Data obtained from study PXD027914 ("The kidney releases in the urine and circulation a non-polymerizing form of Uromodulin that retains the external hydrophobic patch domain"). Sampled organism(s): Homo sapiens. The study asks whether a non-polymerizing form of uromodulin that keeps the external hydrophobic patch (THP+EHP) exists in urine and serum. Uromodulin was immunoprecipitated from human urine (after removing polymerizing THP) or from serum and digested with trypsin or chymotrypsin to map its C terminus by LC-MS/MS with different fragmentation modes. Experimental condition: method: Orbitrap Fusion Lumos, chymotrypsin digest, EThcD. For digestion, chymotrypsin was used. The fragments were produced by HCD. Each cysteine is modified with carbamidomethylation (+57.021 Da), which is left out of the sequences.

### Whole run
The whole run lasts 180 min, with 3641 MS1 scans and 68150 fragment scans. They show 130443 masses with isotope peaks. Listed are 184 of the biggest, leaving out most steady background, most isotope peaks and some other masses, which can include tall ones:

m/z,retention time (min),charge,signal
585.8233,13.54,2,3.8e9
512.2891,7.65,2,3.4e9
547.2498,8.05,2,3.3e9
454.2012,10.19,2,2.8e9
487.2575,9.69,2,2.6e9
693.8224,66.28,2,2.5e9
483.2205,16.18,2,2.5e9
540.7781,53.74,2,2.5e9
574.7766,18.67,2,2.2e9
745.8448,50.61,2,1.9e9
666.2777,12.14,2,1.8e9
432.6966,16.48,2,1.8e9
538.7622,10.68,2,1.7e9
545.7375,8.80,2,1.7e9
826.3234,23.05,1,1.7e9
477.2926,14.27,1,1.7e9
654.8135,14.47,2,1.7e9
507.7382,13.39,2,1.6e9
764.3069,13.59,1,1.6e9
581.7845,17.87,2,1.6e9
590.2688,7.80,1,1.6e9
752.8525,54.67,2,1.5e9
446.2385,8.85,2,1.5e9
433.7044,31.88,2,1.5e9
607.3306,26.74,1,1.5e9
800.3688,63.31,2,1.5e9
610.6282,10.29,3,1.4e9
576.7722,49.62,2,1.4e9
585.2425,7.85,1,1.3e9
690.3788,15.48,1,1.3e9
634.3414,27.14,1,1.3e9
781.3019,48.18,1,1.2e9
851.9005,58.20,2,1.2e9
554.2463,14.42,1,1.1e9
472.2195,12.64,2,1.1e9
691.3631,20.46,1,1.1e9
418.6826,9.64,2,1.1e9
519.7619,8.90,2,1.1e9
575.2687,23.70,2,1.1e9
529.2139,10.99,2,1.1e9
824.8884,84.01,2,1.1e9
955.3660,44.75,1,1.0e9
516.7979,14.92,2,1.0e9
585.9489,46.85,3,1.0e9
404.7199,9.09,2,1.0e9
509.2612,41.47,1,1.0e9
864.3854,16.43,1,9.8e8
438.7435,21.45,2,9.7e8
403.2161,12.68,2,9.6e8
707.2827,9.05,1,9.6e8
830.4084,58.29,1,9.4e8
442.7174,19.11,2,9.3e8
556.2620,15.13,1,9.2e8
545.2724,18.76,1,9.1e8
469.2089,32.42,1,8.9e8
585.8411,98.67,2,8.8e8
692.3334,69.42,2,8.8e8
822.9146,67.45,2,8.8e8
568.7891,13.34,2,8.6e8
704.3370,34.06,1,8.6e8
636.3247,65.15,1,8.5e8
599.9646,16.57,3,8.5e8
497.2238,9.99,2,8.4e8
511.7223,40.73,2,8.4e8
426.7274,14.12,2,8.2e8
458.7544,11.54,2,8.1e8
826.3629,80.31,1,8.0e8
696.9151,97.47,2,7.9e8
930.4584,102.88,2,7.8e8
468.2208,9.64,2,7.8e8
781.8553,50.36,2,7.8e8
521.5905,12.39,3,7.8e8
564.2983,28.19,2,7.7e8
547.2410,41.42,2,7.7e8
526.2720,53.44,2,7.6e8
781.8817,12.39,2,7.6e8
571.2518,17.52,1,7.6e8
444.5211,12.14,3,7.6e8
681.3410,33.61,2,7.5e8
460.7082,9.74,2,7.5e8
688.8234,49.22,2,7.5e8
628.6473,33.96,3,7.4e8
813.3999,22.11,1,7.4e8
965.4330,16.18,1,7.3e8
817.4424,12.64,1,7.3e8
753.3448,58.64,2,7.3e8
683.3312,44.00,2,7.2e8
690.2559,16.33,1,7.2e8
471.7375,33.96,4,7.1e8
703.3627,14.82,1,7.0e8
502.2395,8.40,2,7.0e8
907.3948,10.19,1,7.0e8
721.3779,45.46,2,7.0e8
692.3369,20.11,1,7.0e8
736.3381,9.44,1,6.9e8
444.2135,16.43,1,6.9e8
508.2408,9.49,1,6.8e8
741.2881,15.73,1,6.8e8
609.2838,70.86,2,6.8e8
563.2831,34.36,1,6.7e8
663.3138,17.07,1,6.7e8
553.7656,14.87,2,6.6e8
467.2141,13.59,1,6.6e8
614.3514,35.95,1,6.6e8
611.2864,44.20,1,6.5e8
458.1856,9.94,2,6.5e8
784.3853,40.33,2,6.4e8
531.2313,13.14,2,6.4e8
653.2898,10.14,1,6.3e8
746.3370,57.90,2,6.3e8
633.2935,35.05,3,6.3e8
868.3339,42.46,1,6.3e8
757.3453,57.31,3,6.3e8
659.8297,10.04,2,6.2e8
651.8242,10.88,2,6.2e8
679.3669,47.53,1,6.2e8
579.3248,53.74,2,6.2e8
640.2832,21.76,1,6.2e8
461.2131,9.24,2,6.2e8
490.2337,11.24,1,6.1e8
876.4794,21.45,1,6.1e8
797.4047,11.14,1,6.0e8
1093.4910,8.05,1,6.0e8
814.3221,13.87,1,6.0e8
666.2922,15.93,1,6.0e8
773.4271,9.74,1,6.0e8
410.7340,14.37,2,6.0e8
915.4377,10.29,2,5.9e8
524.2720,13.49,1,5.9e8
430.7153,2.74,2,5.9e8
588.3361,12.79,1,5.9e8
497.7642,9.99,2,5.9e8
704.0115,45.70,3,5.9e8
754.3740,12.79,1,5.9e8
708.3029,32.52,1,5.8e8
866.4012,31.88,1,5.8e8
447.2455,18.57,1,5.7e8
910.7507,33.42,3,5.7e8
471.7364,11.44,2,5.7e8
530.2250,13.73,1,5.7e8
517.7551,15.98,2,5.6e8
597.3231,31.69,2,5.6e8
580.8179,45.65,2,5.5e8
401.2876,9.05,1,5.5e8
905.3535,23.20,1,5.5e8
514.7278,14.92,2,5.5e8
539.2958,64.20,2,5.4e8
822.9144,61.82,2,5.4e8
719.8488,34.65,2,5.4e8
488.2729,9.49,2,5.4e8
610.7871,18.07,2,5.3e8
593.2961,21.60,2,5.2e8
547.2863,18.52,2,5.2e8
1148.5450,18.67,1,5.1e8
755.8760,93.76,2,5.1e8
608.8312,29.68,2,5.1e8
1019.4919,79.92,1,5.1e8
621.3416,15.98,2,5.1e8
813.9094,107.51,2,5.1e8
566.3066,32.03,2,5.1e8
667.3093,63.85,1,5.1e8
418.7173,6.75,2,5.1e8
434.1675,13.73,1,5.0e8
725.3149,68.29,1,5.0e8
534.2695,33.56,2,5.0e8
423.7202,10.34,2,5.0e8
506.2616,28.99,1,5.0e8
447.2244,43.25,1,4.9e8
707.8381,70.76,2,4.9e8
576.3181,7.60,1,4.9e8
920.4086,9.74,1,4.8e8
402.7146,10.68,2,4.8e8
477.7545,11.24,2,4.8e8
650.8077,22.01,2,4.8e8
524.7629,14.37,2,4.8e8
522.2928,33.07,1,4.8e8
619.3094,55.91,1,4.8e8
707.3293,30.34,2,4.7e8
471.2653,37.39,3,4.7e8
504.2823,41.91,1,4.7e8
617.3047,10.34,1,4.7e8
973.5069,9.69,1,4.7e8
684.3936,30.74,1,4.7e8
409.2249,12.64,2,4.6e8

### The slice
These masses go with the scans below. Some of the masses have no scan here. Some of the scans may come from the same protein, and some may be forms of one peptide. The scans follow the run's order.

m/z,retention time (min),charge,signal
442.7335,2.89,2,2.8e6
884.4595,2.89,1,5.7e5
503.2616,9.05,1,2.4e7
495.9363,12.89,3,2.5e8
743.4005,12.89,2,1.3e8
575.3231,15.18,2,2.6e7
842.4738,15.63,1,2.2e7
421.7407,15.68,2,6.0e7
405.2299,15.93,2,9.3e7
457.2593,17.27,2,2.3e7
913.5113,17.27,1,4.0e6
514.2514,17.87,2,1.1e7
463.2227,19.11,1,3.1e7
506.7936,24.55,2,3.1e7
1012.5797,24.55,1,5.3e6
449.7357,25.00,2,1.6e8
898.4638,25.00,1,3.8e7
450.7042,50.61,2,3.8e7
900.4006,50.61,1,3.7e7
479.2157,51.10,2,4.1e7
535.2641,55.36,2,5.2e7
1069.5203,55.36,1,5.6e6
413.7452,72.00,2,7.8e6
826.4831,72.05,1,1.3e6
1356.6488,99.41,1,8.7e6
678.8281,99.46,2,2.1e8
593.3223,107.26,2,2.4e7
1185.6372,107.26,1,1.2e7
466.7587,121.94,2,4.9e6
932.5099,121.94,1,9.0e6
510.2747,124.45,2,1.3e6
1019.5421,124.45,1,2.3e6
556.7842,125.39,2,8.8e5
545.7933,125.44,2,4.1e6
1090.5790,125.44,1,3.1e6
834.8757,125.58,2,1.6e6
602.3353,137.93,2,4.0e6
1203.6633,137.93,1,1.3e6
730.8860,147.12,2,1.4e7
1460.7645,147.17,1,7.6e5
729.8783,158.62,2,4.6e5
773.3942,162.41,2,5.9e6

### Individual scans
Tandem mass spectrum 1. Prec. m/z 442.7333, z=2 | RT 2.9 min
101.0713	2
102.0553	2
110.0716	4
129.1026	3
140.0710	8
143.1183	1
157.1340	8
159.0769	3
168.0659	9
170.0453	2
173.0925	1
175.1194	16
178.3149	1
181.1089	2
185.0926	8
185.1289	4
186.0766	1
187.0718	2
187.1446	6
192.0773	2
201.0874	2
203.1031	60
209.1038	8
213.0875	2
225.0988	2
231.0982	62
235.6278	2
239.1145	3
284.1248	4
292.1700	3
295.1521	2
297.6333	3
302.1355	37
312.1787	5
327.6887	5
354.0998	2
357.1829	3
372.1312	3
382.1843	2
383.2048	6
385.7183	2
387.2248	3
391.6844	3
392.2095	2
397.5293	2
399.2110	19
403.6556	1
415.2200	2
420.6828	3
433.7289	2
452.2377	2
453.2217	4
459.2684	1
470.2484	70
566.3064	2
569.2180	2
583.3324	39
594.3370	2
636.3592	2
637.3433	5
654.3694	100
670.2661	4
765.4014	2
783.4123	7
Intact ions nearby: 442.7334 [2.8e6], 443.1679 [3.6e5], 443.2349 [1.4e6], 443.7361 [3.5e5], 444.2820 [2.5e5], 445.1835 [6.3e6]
Candidate sequences:
#1 TEAIASHR (confidence 99%)
Interpreted peaks: 102.06 = imm(E) | 110.07 = imm(H) | 157.13 = int. AI-CO | 159.08 = int. AS | 173.09 = int. EA-CO | 175.12 = y1 | 185.13 = int. AI | 201.09 = int. EA | 203.10 = a2 | 213.09 = b2-H2O | 225.10 = int. SH | 231.10 = b2 | 235.63 = y4++ | 284.12 = b3-H2O | 292.17 = y5++ | 295.15 = y2-NH3 | 302.14 = b3 | 312.18 = y2 | 327.69 = y6++ | 382.18 = y3-NH3 | 383.20 = y7-H2O++ | 387.22 = a4 | 392.21 = y7++ | 399.21 = y3 | 415.22 = b4 | 433.73 = parent-H2O++ | 452.24 = y4-H2O | 453.22 = y4-NH3 | 470.25 = y4 | 566.31 = y5-NH3 | 583.33 = y5 | 636.36 = y6-H2O | 637.34 = y6-NH3 | 654.37 = y6 | 765.40 = y7-H2O | 783.41 = y7

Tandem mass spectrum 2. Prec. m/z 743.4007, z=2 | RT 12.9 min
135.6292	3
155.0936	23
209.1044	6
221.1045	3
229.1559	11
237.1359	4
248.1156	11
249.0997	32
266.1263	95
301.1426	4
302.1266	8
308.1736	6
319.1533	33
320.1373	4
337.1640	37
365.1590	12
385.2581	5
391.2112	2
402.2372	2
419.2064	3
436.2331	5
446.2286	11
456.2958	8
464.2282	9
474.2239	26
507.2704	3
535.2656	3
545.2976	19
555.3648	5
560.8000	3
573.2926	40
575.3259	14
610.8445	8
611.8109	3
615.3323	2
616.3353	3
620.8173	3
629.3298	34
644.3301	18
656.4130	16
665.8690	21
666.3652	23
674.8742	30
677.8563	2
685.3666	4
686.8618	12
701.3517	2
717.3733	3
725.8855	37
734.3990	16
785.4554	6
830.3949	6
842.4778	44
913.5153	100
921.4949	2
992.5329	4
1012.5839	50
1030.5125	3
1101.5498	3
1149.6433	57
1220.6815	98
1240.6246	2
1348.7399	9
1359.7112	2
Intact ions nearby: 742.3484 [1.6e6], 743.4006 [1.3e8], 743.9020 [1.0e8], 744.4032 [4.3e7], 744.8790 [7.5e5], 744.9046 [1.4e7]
Candidate sequences:
#1 HQAHVAGETVARPL (confidence 99%)
Interpreted peaks: 209.10 = int. AH | 229.16 = y2 | 237.14 = int. HV | 248.12 = b2-H2O | 249.10 = b2-NH3 | 266.13 = b2 | 308.17 = int. AHV | 319.15 = b3-H2O | 320.14 = b3-NH3 | 337.16 = b3 | 385.26 = y3 | 436.23 = int. QAHV | 446.23 = a4 | 456.30 = y4 | 474.22 = b4 | 545.30 = a5 | 555.36 = y5 | 573.29 = b5 | 575.33 = y11++ | 610.84 = y12++ | 616.34 = a6 | 620.82 = b12-NH3++ | 629.33 = b12++ | 644.33 = b6 | 656.41 = y6 | 665.87 = y13-H2O++ | 666.37 = y13-NH3++ | 674.87 = y13++ | 677.86 = b13++ | 701.35 = b7 | 734.40 = parent-H2O++ | 785.46 = y7 | 830.39 = b8 | 842.48 = y8 | 913.52 = y9 | 1012.58 = y10 | 1030.51 = b10 | 1101.55 = b11 | 1149.64 = y11 | 1220.68 = y12 | 1240.62 = b12-NH3 | 1348.74 = y13

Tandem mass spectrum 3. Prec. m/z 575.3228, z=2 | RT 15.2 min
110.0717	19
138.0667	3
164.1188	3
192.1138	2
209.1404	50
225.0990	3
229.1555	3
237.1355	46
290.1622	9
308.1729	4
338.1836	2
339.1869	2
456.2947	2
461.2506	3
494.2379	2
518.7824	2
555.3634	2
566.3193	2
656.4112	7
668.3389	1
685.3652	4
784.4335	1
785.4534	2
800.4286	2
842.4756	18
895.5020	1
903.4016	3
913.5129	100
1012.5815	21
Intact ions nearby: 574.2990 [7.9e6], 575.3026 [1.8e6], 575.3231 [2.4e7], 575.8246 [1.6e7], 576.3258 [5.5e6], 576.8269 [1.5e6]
Compared with scan 2, this peptide measures about 336.16 Da lighter. The peaks in common include scan 2's y2, y4, y5, y6, y7, y8, y9 and y10. Shifted by that mass, divided by the ion's charge: that scan's b5 to 237.14 (b2 here), b6 to 308.17 (b3 here), b8 to 494.24 (b5 here), b12++ to 461.25 (b9++ here).
Candidate sequences:
#1 HVAGETVARPL (confidence 99%)
Interpreted peaks: 110.07 = imm(H) | 209.14 = a2 | 229.16 = y2 | 237.14 = b2 | 290.16 = b3-H2O | 308.17 = b3 | 456.29 = y4 | 461.25 = b9++ | 494.24 = b5 | 555.36 = y5 | 566.32 = parent-H2O++ | 656.41 = y6 | 785.45 = y7 | 842.48 = y8 | 895.50 = y9-H2O | 913.51 = y9 | 1012.58 = y10

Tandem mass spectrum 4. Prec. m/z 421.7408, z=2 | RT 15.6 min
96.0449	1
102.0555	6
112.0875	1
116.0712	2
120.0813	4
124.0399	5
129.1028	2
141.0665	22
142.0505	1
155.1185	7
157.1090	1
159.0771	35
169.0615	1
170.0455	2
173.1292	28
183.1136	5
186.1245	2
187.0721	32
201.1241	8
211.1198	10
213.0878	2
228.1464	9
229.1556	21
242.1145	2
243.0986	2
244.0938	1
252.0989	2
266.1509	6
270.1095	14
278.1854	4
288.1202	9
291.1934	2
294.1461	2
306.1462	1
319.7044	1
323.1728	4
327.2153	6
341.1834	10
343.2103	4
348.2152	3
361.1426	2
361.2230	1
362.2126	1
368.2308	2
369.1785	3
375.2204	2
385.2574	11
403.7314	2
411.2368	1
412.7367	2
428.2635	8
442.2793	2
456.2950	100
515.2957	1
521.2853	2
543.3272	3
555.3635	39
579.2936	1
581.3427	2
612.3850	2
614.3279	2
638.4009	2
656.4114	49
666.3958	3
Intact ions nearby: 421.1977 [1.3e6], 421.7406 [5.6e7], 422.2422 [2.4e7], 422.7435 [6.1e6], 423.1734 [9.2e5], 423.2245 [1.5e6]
Relative to scan 3, the neutral mass is about 307.16 Da lighter. The peaks in common include that scan's y2, y4, y5 and y6. Shifted by that mass: scan 3's b5 to 187.07 (b2 here).
Candidate sequences:
#1 GETVARPL (confidence 99%)
Interpreted peaks: 102.06 = imm(E) | 112.09 = imm(R-NH3) | 159.08 = a2 | 169.06 = b2-H2O | 173.13 = int. TV-CO | 183.11 = int. TV-H2O | 187.07 = b2 | 201.12 = int. TV | 228.15 = int. AR | 229.16 = y2 | 270.11 = b3-H2O | 278.19 = y5++ | 288.12 = b3 | 319.70 = y6-H2O++ | 327.22 = int. VAR | 368.23 = y3-NH3 | 369.18 = b4-H2O | 385.26 = y3 | 412.74 = parent-H2O++ | 428.26 = int. TVAR | 456.30 = y4 | 555.36 = y5 | 614.33 = b6 | 638.40 = y6-H2O | 656.41 = y6

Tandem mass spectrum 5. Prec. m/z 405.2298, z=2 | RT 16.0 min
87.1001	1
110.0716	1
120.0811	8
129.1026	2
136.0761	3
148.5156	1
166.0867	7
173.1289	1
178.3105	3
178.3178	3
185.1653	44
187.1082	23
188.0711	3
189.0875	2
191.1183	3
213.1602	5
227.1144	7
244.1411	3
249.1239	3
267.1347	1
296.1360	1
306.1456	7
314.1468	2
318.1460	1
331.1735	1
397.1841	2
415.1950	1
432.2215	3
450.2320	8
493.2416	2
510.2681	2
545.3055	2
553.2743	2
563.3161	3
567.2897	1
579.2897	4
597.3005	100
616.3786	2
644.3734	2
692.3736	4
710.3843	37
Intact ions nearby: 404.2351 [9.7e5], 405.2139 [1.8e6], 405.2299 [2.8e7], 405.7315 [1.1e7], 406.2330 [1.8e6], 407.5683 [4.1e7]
Candidate sequences:
#1 VISRSTF (confidence 90%)
Interpreted peaks: 120.08 = imm(F) | 166.09 = y1 | 185.17 = a2 | 189.09 = int. ST | 213.16 = b2 | 244.14 = int. SR | 249.12 = y2-H2O | 267.13 = y2 | 331.17 = int. SRS | 432.22 = int. SRST | 493.24 = y4-NH3 | 510.27 = y4 | 579.29 = y5-H2O | 597.30 = y5 | 616.38 = a6 | 644.37 = b6 | 692.37 = y6-H2O | 710.38 = y6

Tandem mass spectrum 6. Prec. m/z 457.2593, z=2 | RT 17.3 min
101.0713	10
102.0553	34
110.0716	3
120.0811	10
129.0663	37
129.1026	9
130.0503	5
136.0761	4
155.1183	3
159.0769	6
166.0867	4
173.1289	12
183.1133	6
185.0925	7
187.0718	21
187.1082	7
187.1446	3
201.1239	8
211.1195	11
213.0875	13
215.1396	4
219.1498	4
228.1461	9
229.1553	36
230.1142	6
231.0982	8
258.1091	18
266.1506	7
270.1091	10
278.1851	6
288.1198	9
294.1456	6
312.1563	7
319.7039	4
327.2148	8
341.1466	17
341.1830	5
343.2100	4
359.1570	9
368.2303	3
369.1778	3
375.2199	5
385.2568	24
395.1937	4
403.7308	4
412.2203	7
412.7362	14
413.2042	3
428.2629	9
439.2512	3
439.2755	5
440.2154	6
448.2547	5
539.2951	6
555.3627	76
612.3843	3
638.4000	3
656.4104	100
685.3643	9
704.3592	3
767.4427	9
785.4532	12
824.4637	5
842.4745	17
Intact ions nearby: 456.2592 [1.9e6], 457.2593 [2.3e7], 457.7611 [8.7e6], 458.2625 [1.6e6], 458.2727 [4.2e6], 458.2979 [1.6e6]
Relative to scan 4, the neutral mass is about 71.04 Da heavier. Recurring here: that scan's y2, y3, y5, y5++ and y6. Shifted by that mass: that scan's b2 to 258.11 (b3 here), b3 to 359.16 (b4 here), b6 to 685.36 (b7 here).
Candidate sequences:
#1 AGETVARPL (confidence 99%)
Interpreted peaks: 101.07 = a2 | 102.06 = imm(E) | 129.07 = b2 | 159.08 = int. GE-CO | 173.13 = int. TV-CO | 183.11 = int. TV-H2O | 187.07 = int. GE | 201.12 = int. TV | 213.09 = int. ET-H2O | 228.15 = int. AR | 229.16 = y2 | 230.11 = a3 | 231.10 = int. ET | 258.11 = b3 | 270.11 = int. GET-H2O | 278.19 = y5++ | 288.12 = int. GET | 319.70 = y6-H2O++ | 327.21 = int. VAR | 341.15 = b4-H2O | 359.16 = b4 | 368.23 = y3-NH3 | 385.26 = y3 | 412.74 = y8-H2O++ | 428.26 = int. TVAR | 440.22 = b5-H2O | 448.25 = parent-H2O++ | 555.36 = y5 | 638.40 = y6-H2O | 656.41 = y6 | 685.36 = b7 | 767.44 = y7-H2O | 785.45 = y7 | 824.46 = y8-H2O | 842.47 = y8

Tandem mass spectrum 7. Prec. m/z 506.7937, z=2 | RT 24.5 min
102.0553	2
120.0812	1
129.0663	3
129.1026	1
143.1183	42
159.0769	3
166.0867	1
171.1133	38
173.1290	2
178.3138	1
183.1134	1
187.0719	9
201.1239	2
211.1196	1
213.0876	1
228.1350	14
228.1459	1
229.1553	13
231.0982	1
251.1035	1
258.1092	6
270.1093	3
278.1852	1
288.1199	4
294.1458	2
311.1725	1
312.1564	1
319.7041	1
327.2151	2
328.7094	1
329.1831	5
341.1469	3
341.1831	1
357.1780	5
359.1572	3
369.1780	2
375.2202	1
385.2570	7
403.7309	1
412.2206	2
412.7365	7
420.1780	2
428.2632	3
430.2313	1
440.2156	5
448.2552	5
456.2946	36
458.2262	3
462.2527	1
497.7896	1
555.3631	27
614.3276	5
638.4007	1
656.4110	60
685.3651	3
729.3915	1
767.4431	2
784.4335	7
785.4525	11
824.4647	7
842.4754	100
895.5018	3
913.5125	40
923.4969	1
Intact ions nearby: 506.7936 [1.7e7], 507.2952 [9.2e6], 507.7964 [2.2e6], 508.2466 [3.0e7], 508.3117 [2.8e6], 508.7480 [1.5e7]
Relative to scan 6, the neutral mass is about 99.07 Da heavier. Recurring here: scan 6's y2, y3, y5, y5++, y6, y7 and y8. Shifted by that mass: that scan's b2 to 228.14 (b3 here), b3 to 357.18 (b4 here), b4 to 458.23 (b5 here), b7 to 784.43 (b8 here).
Candidate sequences:
#1 VAGETVARPL (confidence 99%)
Interpreted peaks: 102.06 = imm(E) | 129.07 = int. AG | 143.12 = a2 | 159.08 = int. GE-CO | 171.11 = b2 | 173.13 = int. TV-CO | 183.11 = int. TV-H2O | 187.07 = int. GE | 201.12 = int. TV | 213.09 = int. ET-H2O | 228.14 = b3 | 228.15 = int. AR | 229.16 = y2 | 231.10 = int. ET | 258.11 = int. AGE | 270.11 = int. GET-H2O | 278.19 = y5++ | 288.12 = int. GET | 319.70 = y6-H2O++ | 327.22 = int. VAR | 328.71 = y6++ | 329.18 = a4 | 357.18 = b4 | 359.16 = int. AGET | 385.26 = y3 | 412.74 = y8-H2O++ | 428.26 = int. TVAR | 430.23 = a5 | 440.22 = b5-H2O | 448.26 = y9-H2O++ | 456.29 = y4 | 458.23 = b5 | 497.79 = parent-H2O++ | 555.36 = y5 | 638.40 = y6-H2O | 656.41 = y6 | 767.44 = y7-H2O | 784.43 = b8 | 785.45 = y7 | 824.46 = y8-H2O | 842.48 = y8 | 895.50 = y9-H2O | 913.51 = y9

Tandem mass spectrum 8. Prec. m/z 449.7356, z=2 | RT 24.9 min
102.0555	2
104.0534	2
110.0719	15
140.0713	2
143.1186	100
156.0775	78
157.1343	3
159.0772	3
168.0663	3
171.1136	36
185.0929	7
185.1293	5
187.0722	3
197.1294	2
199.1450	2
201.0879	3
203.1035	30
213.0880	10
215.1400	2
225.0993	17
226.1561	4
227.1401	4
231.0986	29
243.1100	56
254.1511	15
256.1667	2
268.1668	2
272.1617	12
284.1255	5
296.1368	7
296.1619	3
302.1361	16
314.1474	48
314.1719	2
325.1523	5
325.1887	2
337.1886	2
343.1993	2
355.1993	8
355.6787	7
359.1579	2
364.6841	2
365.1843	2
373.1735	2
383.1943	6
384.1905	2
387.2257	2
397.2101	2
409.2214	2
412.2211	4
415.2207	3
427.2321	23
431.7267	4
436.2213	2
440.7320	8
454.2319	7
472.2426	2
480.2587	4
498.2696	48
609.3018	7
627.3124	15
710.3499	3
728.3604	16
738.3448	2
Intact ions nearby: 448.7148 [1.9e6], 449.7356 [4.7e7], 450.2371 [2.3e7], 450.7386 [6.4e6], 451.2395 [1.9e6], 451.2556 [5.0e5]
Candidate sequences:
#1 GLTEAIASH (confidence 99%)
Interpreted peaks: 102.06 = imm(E) | 110.07 = imm(H) | 143.12 = a2 | 156.08 = y1 | 157.13 = int. AI-CO | 159.08 = int. AS | 171.11 = b2 | 185.13 = int. AI | 197.13 = int. LT-H2O | 201.09 = int. EA | 203.10 = int. TE-CO | 213.09 = int. TE-H2O | 215.14 = int. LT | 225.10 = y2-H2O | 231.10 = int. TE | 243.11 = y2 | 254.15 = b3-H2O | 256.17 = int. AIA | 272.16 = b3 | 284.13 = int. TEA-H2O | 296.14 = y3-H2O | 296.16 = int. EAI-H2O | 302.14 = int. TEA | 314.15 = y3 | 314.17 = int. EAI | 343.20 = int. AIAS | 355.68 = y7-H2O++ | 364.68 = y7++ | 383.19 = b4-H2O | 409.22 = y4-H2O | 412.22 = y8-H2O++ | 415.22 = int. LTEA | 427.23 = y4 | 440.73 = parent-H2O++ | 454.23 = b5-H2O | 472.24 = b5 | 480.26 = y5-H2O | 498.27 = y5 | 609.30 = y6-H2O | 627.31 = y6 | 710.35 = y7-H2O | 728.36 = y7

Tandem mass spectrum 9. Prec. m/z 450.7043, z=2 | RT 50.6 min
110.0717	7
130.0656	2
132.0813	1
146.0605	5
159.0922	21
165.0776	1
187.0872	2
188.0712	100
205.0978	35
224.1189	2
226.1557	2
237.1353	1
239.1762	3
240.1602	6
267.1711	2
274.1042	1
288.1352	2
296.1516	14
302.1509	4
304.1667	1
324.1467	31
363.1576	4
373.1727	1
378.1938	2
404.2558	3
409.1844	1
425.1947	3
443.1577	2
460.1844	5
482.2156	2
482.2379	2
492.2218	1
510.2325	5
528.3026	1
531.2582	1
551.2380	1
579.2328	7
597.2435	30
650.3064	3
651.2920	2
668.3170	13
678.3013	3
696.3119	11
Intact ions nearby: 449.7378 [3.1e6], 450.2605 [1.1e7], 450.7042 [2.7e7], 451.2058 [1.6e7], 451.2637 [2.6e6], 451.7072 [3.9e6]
Candidate sequences:
#1 HWTGDVW (confidence 99%)
Interpreted peaks: 110.07 = imm(H) | 159.09 = imm(W) | 187.09 = y1-H2O | 205.10 = y1 | 274.10 = int. TGD | 288.14 = int. WT | 296.15 = a2 | 304.17 = y2 | 324.15 = b2 | 373.17 = int. TGDV | 425.19 = b3 | 460.18 = int. WTGD | 482.22 = b4 | 579.23 = b5-H2O | 597.24 = b5 | 668.32 = a6 | 678.30 = b6-H2O | 696.31 = b6

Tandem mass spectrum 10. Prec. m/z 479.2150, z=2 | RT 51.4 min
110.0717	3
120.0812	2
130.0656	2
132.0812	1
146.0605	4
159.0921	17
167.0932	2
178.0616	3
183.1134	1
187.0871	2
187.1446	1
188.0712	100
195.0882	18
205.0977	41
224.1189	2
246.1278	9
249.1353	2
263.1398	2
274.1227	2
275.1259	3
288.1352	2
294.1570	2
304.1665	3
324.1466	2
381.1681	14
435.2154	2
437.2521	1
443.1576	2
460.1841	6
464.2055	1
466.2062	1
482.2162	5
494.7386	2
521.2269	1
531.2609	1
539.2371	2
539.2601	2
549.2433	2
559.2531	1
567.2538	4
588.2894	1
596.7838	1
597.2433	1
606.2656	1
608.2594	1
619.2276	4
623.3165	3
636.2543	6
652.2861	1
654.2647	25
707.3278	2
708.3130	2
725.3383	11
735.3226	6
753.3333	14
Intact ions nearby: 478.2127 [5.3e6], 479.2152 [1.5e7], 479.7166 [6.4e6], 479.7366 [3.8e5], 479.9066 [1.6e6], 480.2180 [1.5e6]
Against scan 9, this peptide measures about 57.02 Da heavier. The peaks in common include that scan's y1 and y2. Moved by the same mass: that scan's b2 to 381.17 (b3 here), b3 to 482.22 (b4 here), b4 to 539.24 (b5 here), b5 to 654.26 (b6 here), b6 to 753.33 (b7 here).
Candidate sequences:
#1 GHWTGDVW (confidence 99%)
Interpreted peaks: 110.07 = imm(H) | 159.09 = imm(W) | 167.09 = a2 | 187.09 = y1-H2O | 195.09 = b2 | 205.10 = y1 | 288.14 = int. WT | 304.17 = y2 | 324.15 = int. HW | 381.17 = b3 | 460.18 = int. WTGD | 464.21 = b4-H2O | 482.22 = b4 | 521.23 = b5-H2O | 539.24 = b5 | 559.25 = y5-H2O | 636.25 = b6-H2O | 654.26 = b6 | 725.34 = a7 | 735.32 = b7-H2O | 753.33 = b7

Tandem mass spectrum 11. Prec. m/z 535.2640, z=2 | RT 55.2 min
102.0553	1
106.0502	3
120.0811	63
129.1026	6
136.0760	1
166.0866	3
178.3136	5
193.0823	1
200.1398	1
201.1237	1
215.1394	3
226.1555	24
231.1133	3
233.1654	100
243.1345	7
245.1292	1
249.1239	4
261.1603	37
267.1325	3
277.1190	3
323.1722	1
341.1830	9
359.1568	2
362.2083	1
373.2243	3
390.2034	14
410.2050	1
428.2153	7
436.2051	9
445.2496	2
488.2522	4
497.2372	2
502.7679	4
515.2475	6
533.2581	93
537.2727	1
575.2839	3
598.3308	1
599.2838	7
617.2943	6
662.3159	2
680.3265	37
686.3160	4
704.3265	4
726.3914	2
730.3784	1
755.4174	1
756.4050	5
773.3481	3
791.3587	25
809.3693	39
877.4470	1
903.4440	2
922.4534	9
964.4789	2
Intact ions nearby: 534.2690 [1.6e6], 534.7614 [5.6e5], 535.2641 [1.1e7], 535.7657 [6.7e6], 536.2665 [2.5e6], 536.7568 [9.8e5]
Candidate sequences:
#1 FLEFPKDSS (confidence 99%)
Interpreted peaks: 102.06 = imm(E) | 106.05 = y1 | 120.08 = imm(F) | 193.08 = y2 | 215.14 = int. LE-CO | 226.16 = int. PK | 233.17 = a2 | 243.13 = int. LE | 245.13 = int. FP | 249.12 = int. EF-CO | 261.16 = b2 | 267.13 = y5++ | 277.12 = int. EF | 341.18 = int. PKD | 362.21 = a3 | 373.22 = int. FPK | 390.20 = b3 | 428.22 = int. PKDS | 436.21 = y4 | 488.25 = int. FPKD | 515.25 = y5-H2O | 533.26 = y5 | 537.27 = b4 | 662.32 = y6-H2O | 680.33 = y6 | 791.36 = y7-H2O | 809.37 = y7 | 877.45 = b7 | 922.45 = y8 | 964.48 = b8

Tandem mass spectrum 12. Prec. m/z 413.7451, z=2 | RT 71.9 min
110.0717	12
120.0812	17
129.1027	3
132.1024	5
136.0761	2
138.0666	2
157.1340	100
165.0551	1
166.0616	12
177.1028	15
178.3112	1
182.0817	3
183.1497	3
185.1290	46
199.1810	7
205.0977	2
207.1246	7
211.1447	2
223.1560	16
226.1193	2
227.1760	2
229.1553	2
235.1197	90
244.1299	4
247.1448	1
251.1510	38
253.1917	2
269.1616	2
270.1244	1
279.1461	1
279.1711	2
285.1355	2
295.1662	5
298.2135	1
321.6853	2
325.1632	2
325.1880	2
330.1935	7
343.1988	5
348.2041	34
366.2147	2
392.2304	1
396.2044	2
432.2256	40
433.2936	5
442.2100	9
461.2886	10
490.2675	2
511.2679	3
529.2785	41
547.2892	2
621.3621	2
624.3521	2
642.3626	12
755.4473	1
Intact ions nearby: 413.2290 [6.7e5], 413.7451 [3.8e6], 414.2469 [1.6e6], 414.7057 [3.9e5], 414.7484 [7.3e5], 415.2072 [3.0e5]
Candidate sequences:
#1 ALLPHLY (confidence 98%)
Interpreted peaks: 110.07 = imm(H) | 136.08 = imm(Y) | 157.13 = a2 | 182.08 = y1 | 183.15 = int. LP-CO | 185.13 = b2 | 199.18 = int. LL-CO | 207.12 = int. PH-CO | 211.14 = int. LP | 223.16 = int. HL-CO | 227.18 = int. LL | 235.12 = int. PH | 251.15 = int. HL | 295.17 = y2 | 298.21 = b3 | 321.69 = y5++ | 348.20 = int. LPH | 432.23 = y3 | 461.29 = int. LLPH | 511.27 = y4-H2O | 529.28 = y4 | 642.36 = y5 | 755.45 = y6

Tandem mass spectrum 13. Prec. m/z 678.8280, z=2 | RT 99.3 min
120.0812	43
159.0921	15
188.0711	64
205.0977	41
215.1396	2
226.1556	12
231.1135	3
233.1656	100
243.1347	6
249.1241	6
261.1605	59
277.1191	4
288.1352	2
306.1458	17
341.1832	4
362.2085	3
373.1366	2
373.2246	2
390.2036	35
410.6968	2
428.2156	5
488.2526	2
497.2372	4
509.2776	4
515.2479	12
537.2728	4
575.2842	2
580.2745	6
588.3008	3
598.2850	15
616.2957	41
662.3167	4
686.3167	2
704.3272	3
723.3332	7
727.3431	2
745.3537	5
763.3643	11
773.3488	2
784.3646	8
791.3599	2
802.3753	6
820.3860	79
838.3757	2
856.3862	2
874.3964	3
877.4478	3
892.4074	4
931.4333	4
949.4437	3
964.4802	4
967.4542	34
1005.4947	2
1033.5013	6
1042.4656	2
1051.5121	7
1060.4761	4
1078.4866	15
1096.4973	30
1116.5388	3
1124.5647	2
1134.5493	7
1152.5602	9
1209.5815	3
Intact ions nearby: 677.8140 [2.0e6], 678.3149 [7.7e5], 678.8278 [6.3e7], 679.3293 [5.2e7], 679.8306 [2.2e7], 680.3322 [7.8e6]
Compared with scan 11, the neutral mass is about 287.13 Da heavier. The peaks in common include that scan's b2, b3, b4, b7 and b8. Moved by the same mass, divided by the ion's charge: that scan's y4 to 723.33 (y6 here), y5 to 820.39 (y7 here), y5++ to 410.70 (y7++ here), y6 to 967.45 (y8 here), y7 to 1096.50 (y9 here).
Candidate sequences:
#1 FLEFPKDSSTW (confidence 99%)
Interpreted peaks: 120.08 = imm(F) | 159.09 = imm(W) | 205.10 = y1 | 215.14 = int. LE-CO | 226.16 = int. PK | 233.17 = a2 | 243.13 = int. LE | 249.12 = int. EF-CO | 261.16 = b2 | 277.12 = int. EF | 288.14 = y2-H2O | 306.15 = y2 | 341.18 = int. PKD | 362.21 = a3 | 373.22 = int. FPK | 390.20 = b3 | 410.70 = y7++ | 428.22 = int. PKDS | 488.25 = int. FPKD | 509.28 = a4 | 515.25 = int. PKDSS | 537.27 = b4 | 616.30 = int. PKDSST | 723.33 = y6 | 802.38 = y7-H2O | 820.39 = y7 | 877.45 = b7 | 949.44 = y8-H2O | 964.48 = b8 | 967.45 = y8 | 1033.50 = b9-H2O | 1051.51 = b9 | 1078.49 = y9-H2O | 1096.50 = y9 | 1124.56 = a10 | 1134.55 = b10-H2O | 1152.56 = b10 | 1209.58 = y10

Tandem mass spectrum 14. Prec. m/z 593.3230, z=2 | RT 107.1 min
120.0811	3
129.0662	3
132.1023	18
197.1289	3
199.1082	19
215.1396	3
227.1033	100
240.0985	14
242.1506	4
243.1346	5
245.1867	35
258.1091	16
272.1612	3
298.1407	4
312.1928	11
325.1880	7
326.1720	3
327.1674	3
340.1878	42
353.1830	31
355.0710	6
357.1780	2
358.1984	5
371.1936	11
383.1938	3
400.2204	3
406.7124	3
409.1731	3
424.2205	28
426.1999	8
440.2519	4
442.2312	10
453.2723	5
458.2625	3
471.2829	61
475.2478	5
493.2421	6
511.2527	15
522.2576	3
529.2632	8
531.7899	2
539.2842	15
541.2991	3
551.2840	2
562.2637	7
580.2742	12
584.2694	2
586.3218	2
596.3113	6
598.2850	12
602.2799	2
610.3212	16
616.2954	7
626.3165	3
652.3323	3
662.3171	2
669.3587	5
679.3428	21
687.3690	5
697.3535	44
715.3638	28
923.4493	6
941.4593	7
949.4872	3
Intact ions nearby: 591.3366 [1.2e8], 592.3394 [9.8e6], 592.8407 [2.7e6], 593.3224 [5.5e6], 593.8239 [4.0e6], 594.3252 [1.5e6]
Candidate sequences:
#1 EQLASSVPEIL (confidence 99%)
Interpreted peaks: 132.10 = y1 | 197.13 = int. VP | 199.11 = int. PE-CO | 215.14 = int. EI-CO | 227.10 = int. PE | 240.10 = b2-H2O | 242.15 = int. QL | 243.13 = int. EI | 245.19 = y2 | 258.11 = b2 | 272.16 = int. LAS | 326.17 = int. VPE | 340.19 = int. PEI | 353.18 = b3-H2O | 371.19 = b3 | 400.22 = int. QLAS | 424.22 = b4-H2O | 442.23 = b4 | 453.27 = y4-H2O | 471.28 = y4 | 511.25 = b5-H2O | 529.26 = b5 | 598.29 = b6-H2O | 616.30 = b6 | 687.37 = a7 | 697.35 = b7-H2O | 715.36 = b7 | 923.45 = b9-H2O | 941.46 = b9

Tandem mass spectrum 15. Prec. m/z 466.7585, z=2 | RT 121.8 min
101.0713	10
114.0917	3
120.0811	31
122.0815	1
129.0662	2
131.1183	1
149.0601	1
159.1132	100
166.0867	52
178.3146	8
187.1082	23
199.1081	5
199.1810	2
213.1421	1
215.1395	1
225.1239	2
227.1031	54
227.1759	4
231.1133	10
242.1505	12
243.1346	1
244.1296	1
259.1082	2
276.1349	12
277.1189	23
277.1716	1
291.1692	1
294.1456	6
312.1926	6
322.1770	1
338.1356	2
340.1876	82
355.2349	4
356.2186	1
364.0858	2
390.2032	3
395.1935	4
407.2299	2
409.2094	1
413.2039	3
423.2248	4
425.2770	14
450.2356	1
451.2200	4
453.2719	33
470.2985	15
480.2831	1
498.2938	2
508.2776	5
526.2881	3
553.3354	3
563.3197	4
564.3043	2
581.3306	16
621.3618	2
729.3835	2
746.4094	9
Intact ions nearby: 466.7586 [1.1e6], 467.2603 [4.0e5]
Candidate sequences:
#1 SVPEILQF (confidence 99%)
Interpreted peaks: 101.07 = imm(Q) | 120.08 = imm(F) | 159.11 = a2 | 166.09 = y1 | 187.11 = b2 | 199.11 = int. PE-CO | 199.18 = int. IL-CO | 215.14 = int. EI-CO | 225.12 = int. EI-H2O | 227.10 = int. PE | 227.18 = int. IL | 242.15 = int. LQ | 243.13 = int. EI | 276.13 = y2-H2O | 277.12 = y2-NH3 | 294.15 = y2 | 322.18 = int. PEI-H2O | 340.19 = int. PEI | 355.23 = int. ILQ | 356.22 = int. EIL | 390.20 = y3-NH3 | 395.19 = b4-H2O | 407.23 = y3 | 413.20 = b4 | 453.27 = int. PEIL | 498.29 = a5 | 508.28 = b5-H2O | 526.29 = b5 | 581.33 = int. PEILQ | 621.36 = b6-H2O | 729.38 = y6-NH3 | 746.41 = y6

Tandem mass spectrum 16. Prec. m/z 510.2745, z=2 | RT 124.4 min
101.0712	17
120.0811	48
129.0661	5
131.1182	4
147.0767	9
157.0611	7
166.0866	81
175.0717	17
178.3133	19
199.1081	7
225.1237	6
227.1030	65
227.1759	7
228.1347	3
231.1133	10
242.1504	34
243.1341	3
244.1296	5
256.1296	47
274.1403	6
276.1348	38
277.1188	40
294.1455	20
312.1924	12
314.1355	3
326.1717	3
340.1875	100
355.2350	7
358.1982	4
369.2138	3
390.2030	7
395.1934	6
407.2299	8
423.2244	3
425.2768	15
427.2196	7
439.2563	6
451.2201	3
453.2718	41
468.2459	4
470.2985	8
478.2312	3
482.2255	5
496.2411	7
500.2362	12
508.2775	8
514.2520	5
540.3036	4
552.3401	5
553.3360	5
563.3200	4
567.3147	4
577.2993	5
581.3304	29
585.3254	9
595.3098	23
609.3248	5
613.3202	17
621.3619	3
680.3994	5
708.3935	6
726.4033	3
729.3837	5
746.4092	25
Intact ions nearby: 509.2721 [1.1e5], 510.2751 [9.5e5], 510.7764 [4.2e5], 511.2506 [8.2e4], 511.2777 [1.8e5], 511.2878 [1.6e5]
Against scan 15, this peptide measures about 87.03 Da heavier. The peaks in common include scan 15's y1, y2, y3 and y6. Shifted by that mass: scan 15's b2 to 274.14 (b3 here), b4 to 500.24 (b5 here), b5 to 613.32 (b6 here).
Candidate sequences:
#1 SSVPEILQF (confidence 99%)
Interpreted peaks: 101.07 = imm(Q) | 120.08 = imm(F) | 147.08 = a2 | 157.06 = b2-H2O | 166.09 = y1 | 175.07 = b2 | 199.11 = int. PE-CO | 225.12 = int. EI-H2O | 227.10 = int. PE | 227.18 = int. IL | 242.15 = int. LQ | 243.13 = int. EI | 256.13 = b3-H2O | 274.14 = b3 | 276.13 = y2-H2O | 277.12 = y2-NH3 | 294.15 = y2 | 326.17 = int. VPE | 340.19 = int. PEI | 355.24 = int. ILQ | 390.20 = y3-NH3 | 407.23 = y3 | 439.26 = int. VPEI | 453.27 = int. PEIL | 482.23 = b5-H2O | 500.24 = b5 | 581.33 = int. PEILQ | 585.33 = a6 | 595.31 = b6-H2O | 613.32 = b6 | 708.39 = b7-H2O | 726.40 = b7 | 729.38 = y6-NH3 | 746.41 = y6

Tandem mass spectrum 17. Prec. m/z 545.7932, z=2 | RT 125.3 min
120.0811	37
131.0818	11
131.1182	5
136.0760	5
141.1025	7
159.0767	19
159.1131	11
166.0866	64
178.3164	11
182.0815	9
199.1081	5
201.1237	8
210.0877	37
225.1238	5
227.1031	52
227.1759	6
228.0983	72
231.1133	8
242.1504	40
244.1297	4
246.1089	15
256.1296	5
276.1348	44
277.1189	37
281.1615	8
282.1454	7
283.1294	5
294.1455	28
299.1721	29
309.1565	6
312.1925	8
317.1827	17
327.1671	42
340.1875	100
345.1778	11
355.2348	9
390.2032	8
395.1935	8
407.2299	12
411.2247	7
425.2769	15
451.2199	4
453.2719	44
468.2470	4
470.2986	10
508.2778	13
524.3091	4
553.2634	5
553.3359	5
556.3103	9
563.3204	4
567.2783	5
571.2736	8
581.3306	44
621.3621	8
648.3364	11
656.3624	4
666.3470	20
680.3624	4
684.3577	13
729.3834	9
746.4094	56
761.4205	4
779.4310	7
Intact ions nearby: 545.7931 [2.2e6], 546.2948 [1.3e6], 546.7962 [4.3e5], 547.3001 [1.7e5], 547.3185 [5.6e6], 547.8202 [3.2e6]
Compared with scan 16, the neutral mass is about 71.04 Da heavier. The peaks in common include that scan's y1, y2, y3 and y6. Shifted by that mass: scan 16's b2 to 246.11 (b3 here), b3 to 345.18 (b4 here), b5 to 571.27 (b6 here), b6 to 684.36 (b7 here).
Candidate sequences:
#1 ASSVPEILQF (confidence 99%)
Interpreted peaks: 120.08 = imm(F) | 131.08 = a2 | 159.08 = b2 | 166.09 = y1 | 199.11 = int. PE-CO | 227.10 = int. PE | 227.18 = int. IL | 228.10 = b3-H2O | 242.15 = int. LQ | 246.11 = b3 | 276.13 = y2-H2O | 277.12 = y2-NH3 | 294.15 = y2 | 317.18 = a4 | 327.17 = b4-H2O | 340.19 = int. PEI | 345.18 = b4 | 355.23 = int. ILQ | 390.20 = y3-NH3 | 407.23 = y3 | 453.27 = int. PEIL | 553.26 = b6-H2O | 571.27 = b6 | 581.33 = int. PEILQ | 656.36 = a7 | 666.35 = b7-H2O | 684.36 = b7 | 729.38 = y6-NH3 | 746.41 = y6 | 779.43 = b8-H2O

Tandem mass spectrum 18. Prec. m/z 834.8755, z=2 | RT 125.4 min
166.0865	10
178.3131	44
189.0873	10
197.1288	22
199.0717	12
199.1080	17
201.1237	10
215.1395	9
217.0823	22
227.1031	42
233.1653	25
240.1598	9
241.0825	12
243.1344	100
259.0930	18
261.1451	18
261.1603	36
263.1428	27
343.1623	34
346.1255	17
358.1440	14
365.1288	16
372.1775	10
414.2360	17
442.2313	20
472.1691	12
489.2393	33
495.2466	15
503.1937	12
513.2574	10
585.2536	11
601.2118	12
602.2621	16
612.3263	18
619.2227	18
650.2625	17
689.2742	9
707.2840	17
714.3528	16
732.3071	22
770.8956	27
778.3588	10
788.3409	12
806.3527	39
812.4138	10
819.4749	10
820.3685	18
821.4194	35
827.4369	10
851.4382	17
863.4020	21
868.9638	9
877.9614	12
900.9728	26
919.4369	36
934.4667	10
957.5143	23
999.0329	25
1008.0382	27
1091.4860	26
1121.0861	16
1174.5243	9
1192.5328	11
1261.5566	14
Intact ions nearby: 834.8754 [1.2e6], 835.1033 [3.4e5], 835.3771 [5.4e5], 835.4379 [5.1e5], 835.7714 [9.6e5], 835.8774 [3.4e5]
Candidate sequences:
#1 VGADVCGFLGN[Deamidated]TSEEL (confidence 98%)
Interpreted peaks: 243.13 = y2-H2O | 261.15 = y2 | 343.16 = b4 | 346.13 = int. SEE | 365.13 = int. CGF | 372.18 = y3-H2O | 414.24 = a5 | 442.23 = b5 | 602.26 = b6 | 732.31 = y7-H2O | 778.36 = a8 | 788.34 = b8-H2O | 806.35 = b8 | 863.40 = y8 | 919.44 = b9 | 1091.49 = b11 | 1174.52 = b12-H2O | 1192.53 = b12 | 1261.56 = b13-H2O

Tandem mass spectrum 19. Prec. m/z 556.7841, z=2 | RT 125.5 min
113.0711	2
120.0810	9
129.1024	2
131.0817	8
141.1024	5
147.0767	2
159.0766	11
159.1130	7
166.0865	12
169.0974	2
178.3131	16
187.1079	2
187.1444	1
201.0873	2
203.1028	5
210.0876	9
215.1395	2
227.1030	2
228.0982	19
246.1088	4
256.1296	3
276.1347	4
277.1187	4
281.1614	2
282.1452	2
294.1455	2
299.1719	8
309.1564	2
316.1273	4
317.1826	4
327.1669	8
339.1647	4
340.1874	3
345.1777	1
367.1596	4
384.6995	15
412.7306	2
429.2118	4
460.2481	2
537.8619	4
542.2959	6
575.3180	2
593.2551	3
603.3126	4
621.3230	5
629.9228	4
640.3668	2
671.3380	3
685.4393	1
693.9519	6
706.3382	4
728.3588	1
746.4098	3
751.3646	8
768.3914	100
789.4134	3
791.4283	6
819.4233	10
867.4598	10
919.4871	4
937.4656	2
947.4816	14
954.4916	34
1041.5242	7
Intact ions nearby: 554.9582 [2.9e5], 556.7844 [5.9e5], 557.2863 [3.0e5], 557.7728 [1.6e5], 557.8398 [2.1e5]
Relative to scan 17, this peptide measures about 21.98 Da heavier. Recurring here: that scan's b2, b3, b4, y1 and y2. Moved by the same mass: that scan's b6 to 593.26, b7 to 706.34, y6 to 768.39.
Candidate sequences:
#1 ASSVPEILQF with a sodium ion in place of a proton (+21.982 Da) (unlocalised) (confidence 90%)
Interpreted peaks: 120.08 = imm(F) | 131.08 = a2 | 159.08 = b2 | 159.11 = int. SV-CO | 166.09 = y1 | 169.10 = int. SV-H2O | 187.11 = int. SV | 228.10 = b3-H2O | 246.11 = b3 | 276.13 = y2-H2O | 277.12 = y2-NH3 | 294.15 = y2 | 317.18 = a4 | 327.17 = b4-H2O | 345.18 = b4 | 593.26 = b6 | 603.31 = int. PE[Cation:Na]ILQ | 671.34 = y5 | 706.34 = b7 | 751.36 = y6-NH3 | 768.39 = y6 | 791.43 = a8 | 819.42 = b8 | 867.46 = y7 | 919.49 = a9 | 937.47 = y8-NH3 | 947.48 = b9 | 954.49 = y8 | 1041.52 = y9

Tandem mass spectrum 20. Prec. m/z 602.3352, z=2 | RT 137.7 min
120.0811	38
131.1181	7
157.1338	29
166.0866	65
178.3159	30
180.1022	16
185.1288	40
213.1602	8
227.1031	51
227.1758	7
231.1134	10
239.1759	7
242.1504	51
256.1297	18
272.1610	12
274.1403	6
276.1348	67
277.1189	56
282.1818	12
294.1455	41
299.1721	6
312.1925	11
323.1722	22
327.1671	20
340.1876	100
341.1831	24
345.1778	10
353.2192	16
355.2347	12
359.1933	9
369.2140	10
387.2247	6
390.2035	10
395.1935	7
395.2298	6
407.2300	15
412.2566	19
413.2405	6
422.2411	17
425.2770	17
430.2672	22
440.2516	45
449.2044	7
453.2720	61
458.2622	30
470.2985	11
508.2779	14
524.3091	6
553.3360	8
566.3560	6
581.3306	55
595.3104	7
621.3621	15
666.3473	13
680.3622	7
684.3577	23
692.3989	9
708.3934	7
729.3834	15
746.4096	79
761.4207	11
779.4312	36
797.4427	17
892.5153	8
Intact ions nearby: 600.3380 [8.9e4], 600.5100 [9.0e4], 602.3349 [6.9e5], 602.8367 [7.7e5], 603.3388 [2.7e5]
Against scan 17, this peptide measures about 113.08 Da heavier. The peaks in common include scan 17's y1, y2, y3 and y6. Moved by the same mass: that scan's b2 to 272.16 (b3 here), b3 to 359.19 (b4 here), b4 to 458.26 (b5 here), b6 to 684.36 (b7 here), b7 to 797.44 (b8 here).
Candidate sequences:
#1 LASSVPEILQF (confidence 99%)
Interpreted peaks: 120.08 = imm(F) | 157.13 = a2 | 166.09 = y1 | 185.13 = b2 | 227.10 = int. PE | 227.18 = int. IL | 242.15 = int. LQ | 256.13 = int. SSV-H2O | 272.16 = b3 | 274.14 = int. SSV | 276.13 = y2-H2O | 277.12 = y2-NH3 | 294.15 = y2 | 340.19 = int. PEI | 341.18 = b4-H2O | 345.18 = int. ASSV | 355.23 = int. ILQ | 359.19 = b4 | 390.20 = y3-NH3 | 407.23 = y3 | 430.27 = a5 | 440.25 = b5-H2O | 453.27 = int. PEIL | 458.26 = b5 | 581.33 = int. PEILQ | 666.35 = b7-H2O | 684.36 = b7 | 729.38 = y6-NH3 | 746.41 = y6 | 779.43 = b8-H2O | 797.44 = b8 | 892.52 = b9-H2O

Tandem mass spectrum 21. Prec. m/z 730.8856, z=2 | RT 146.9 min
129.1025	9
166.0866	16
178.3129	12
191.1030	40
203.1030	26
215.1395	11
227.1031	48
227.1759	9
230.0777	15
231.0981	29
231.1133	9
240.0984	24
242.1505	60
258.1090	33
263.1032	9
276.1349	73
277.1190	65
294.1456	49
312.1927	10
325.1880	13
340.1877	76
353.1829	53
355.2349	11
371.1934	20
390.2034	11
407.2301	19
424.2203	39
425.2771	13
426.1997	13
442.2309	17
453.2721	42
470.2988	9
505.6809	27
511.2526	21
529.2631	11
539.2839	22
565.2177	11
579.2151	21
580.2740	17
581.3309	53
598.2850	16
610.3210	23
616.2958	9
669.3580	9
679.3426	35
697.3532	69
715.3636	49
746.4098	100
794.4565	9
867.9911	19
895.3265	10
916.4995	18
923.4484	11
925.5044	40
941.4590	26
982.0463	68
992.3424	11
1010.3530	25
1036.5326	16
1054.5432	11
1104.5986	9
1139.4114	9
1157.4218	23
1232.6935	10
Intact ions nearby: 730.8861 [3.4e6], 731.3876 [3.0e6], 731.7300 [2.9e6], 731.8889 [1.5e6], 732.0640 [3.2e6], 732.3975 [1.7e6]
Compared with scan 20, the neutral mass is about 257.10 Da heavier. Shared peaks include scan 20's y1, y2, y3 and y6. Shifted by that mass: scan 20's b2 to 442.23 (b4 here), b3 to 529.26 (b5 here), b4 to 616.30 (b6 here), b5 to 715.36 (b7 here), b7 to 941.46 (b9 here).
Candidate sequences:
#1 EQLASSVPEILQF (confidence 99%)
Interpreted peaks: 166.09 = y1 | 227.10 = int. PE | 227.18 = int. IL | 240.10 = b2-H2O | 242.15 = int. QL | 258.11 = b2 | 276.13 = y2-H2O | 277.12 = y2-NH3 | 294.15 = y2 | 340.19 = int. PEI | 353.18 = b3-H2O | 355.23 = int. ILQ | 371.19 = b3 | 390.20 = y3-NH3 | 407.23 = y3 | 424.22 = b4-H2O | 442.23 = b4 | 453.27 = int. PEIL | 511.25 = b5-H2O | 529.26 = b5 | 581.33 = int. PEILQ | 598.29 = b6-H2O | 616.30 = b6 | 697.35 = b7-H2O | 715.36 = b7 | 746.41 = y6 | 923.45 = b9-H2O | 941.46 = b9 | 1036.53 = b10-H2O | 1054.54 = b10

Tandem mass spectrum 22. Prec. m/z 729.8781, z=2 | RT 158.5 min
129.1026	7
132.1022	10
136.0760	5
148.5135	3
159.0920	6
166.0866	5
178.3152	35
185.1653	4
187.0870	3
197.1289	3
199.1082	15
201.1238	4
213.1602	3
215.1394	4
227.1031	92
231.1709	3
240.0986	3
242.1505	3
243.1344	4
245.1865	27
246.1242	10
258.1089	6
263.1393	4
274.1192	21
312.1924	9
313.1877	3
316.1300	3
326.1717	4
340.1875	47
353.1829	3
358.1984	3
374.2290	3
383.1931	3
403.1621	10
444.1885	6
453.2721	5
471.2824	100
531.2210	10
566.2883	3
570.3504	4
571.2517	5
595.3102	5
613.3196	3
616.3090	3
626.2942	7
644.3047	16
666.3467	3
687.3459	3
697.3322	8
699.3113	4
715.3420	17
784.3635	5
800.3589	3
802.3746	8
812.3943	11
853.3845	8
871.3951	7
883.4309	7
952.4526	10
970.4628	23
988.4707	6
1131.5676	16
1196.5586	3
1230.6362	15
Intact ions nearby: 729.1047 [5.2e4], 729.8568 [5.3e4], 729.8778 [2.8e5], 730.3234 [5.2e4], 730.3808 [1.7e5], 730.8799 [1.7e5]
Relative to scan 14, this peptide measures about 273.11 Da heavier. The peaks in common include that scan's y1, y2 and y4. Moved by the same mass: scan 14's b2 to 531.22 (b4 here), b3 to 644.30 (b5 here), b4 to 715.34 (b6 here), b5 to 802.37 (b7 here), b7 to 988.47 (b9 here).
Candidate sequences:
#1 SWEQLASSVPEIL (confidence 99%)
Interpreted peaks: 132.10 = y1 | 159.09 = imm(W) | 197.13 = int. VP | 199.11 = int. PE-CO | 215.14 = int. EI-CO | 227.10 = int. PE | 240.10 = int. EQ-H2O | 242.15 = int. QL | 243.13 = int. EI | 245.19 = y2 | 246.12 = a2 | 258.11 = int. EQ | 274.12 = b2 | 313.19 = int. QLA | 316.13 = int. WE | 326.17 = int. VPE | 340.19 = int. PEI | 374.23 = y3 | 403.16 = b3 | 444.19 = int. WEQ | 453.27 = y4-H2O | 471.28 = y4 | 531.22 = b4 | 570.35 = y5 | 616.31 = a5 | 626.29 = b5-H2O | 644.30 = b5 | 687.35 = a6 | 697.33 = b6-H2O | 715.34 = b6 | 784.36 = b7-H2O | 802.37 = b7 | 871.40 = b8-H2O | 970.46 = b9-H2O | 988.47 = b9 | 1196.56 = b11-H2O

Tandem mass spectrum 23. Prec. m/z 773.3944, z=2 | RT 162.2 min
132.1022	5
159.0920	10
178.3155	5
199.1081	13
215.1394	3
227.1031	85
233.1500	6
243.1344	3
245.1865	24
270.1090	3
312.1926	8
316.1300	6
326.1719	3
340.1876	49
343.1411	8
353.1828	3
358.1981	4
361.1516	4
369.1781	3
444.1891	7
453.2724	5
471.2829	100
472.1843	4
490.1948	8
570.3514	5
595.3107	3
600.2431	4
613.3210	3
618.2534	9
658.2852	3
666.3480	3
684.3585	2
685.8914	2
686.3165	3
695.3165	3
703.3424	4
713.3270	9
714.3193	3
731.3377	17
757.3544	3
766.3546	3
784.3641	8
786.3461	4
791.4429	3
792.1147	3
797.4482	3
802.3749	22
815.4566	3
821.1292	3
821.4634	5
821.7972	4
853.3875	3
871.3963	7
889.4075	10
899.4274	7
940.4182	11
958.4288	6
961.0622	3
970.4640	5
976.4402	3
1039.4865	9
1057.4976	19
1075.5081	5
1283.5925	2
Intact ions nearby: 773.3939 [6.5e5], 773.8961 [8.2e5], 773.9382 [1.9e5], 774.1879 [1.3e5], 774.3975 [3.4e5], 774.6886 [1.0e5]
Against scan 22, the neutral mass is about 87.03 Da heavier. The peaks in common include scan 22's y1, y2, y4 and y5. Moved by the same mass: that scan's b2 to 361.15 (b3 here), b3 to 490.19 (b4 here), b4 to 618.25 (b5 here), b5 to 731.34 (b6 here), b6 to 802.37 (b7 here).
Candidate sequences:
#1 SSWEQLASSVPEIL (confidence 99%)
Interpreted peaks: 132.10 = y1 | 159.09 = imm(W) | 199.11 = int. PE-CO | 215.14 = int. EI-CO | 227.10 = int. PE | 243.13 = int. EI | 245.19 = y2 | 316.13 = int. WE | 326.17 = int. VPE | 340.19 = int. PEI | 343.14 = b3-H2O | 361.15 = b3 | 444.19 = int. WEQ | 453.27 = y4-H2O | 471.28 = y4 | 472.18 = b4-H2O | 490.19 = b4 | 570.35 = y5 | 600.24 = b5-H2O | 618.25 = b5 | 703.34 = a6 | 713.33 = b6-H2O | 731.34 = b6 | 784.36 = b7-H2O | 797.45 = y8-H2O | 802.37 = b7 | 815.46 = y8 | 871.40 = b8-H2O | 889.41 = b8 | 958.43 = b9-H2O | 976.44 = b9 | 1057.50 = b10-H2O | 1075.51 = b10 | 1283.59 = b12-H2O

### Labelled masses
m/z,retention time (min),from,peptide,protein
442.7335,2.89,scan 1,TEAIASHR,GAA
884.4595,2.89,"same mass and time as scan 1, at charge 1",TEAIASHR,GAA
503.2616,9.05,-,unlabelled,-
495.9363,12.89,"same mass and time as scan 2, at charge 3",HQAHVAGETVARPL,GAA
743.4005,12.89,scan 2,HQAHVAGETVARPL,GAA
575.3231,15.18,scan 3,HVAGETVARPL,GAA
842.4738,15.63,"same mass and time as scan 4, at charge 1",GETVARPL,GAA (or a close relative)
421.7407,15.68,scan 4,GETVARPL,GAA (or a close relative)
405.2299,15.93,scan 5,VISRSTF,GAA
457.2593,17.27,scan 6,AGETVARPL,GAA
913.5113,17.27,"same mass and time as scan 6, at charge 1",AGETVARPL,GAA
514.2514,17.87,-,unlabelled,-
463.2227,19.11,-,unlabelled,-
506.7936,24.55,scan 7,VAGETVARPL,GAA
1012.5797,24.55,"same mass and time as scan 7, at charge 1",VAGETVARPL,GAA
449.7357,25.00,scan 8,GLTEAIASH,GAA
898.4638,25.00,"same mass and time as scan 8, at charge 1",GLTEAIASH,GAA
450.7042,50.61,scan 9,HWTGDVW,GAA
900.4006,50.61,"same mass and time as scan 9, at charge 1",HWTGDVW,GAA
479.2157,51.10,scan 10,GHWTGDVW,GAA
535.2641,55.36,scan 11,FLEFPKDSS,GAA
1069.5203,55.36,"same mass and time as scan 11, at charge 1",FLEFPKDSS,GAA
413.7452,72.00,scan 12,ALLPHLY,GAA
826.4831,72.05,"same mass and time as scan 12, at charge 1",ALLPHLY,GAA
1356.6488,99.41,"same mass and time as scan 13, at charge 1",FLEFPKDSSTW,GAA
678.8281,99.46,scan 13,FLEFPKDSSTW,GAA
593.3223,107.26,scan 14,EQLASSVPEIL,GAA
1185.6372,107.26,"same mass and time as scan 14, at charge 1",EQLASSVPEIL,GAA
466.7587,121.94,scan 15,SVPEILQF,GAA
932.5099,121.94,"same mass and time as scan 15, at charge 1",SVPEILQF,GAA
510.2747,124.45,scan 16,SSVPEILQF,GAA
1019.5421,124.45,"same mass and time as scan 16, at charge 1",SSVPEILQF,GAA
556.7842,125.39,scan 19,ASSVPEILQF with a sodium ion in place of a proton (+21.982 Da); the site is not settled,GAA
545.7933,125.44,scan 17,ASSVPEILQF,GAA
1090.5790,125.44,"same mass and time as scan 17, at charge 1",ASSVPEILQF,GAA
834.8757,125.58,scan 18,VGADVCGFLGN[Deamidated]TSEEL,GAA
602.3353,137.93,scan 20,LASSVPEILQF,GAA
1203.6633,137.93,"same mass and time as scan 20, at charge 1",LASSVPEILQF,GAA
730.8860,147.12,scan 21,EQLASSVPEILQF,GAA
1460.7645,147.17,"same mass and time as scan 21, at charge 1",EQLASSVPEILQF,GAA
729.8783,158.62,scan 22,SWEQLASSVPEIL,GAA
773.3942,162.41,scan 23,SSWEQLASSVPEIL,GAA

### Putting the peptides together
- Scans 1, 2, 3, 4, 5, 6, 7, 8, 9, 10, 11, 12, 13, 14, 15, 16, 17, 18, 19, 20, 21, 22 and 23: 22 peptides of Lysosomal alpha-glucosidase (GAA, P10253). These scans cover residues 576-585, 597-603, 611-634, 642-657, 704-710 and 714-738 of its 952 residues. 1 of the peptides could also come from a close relative.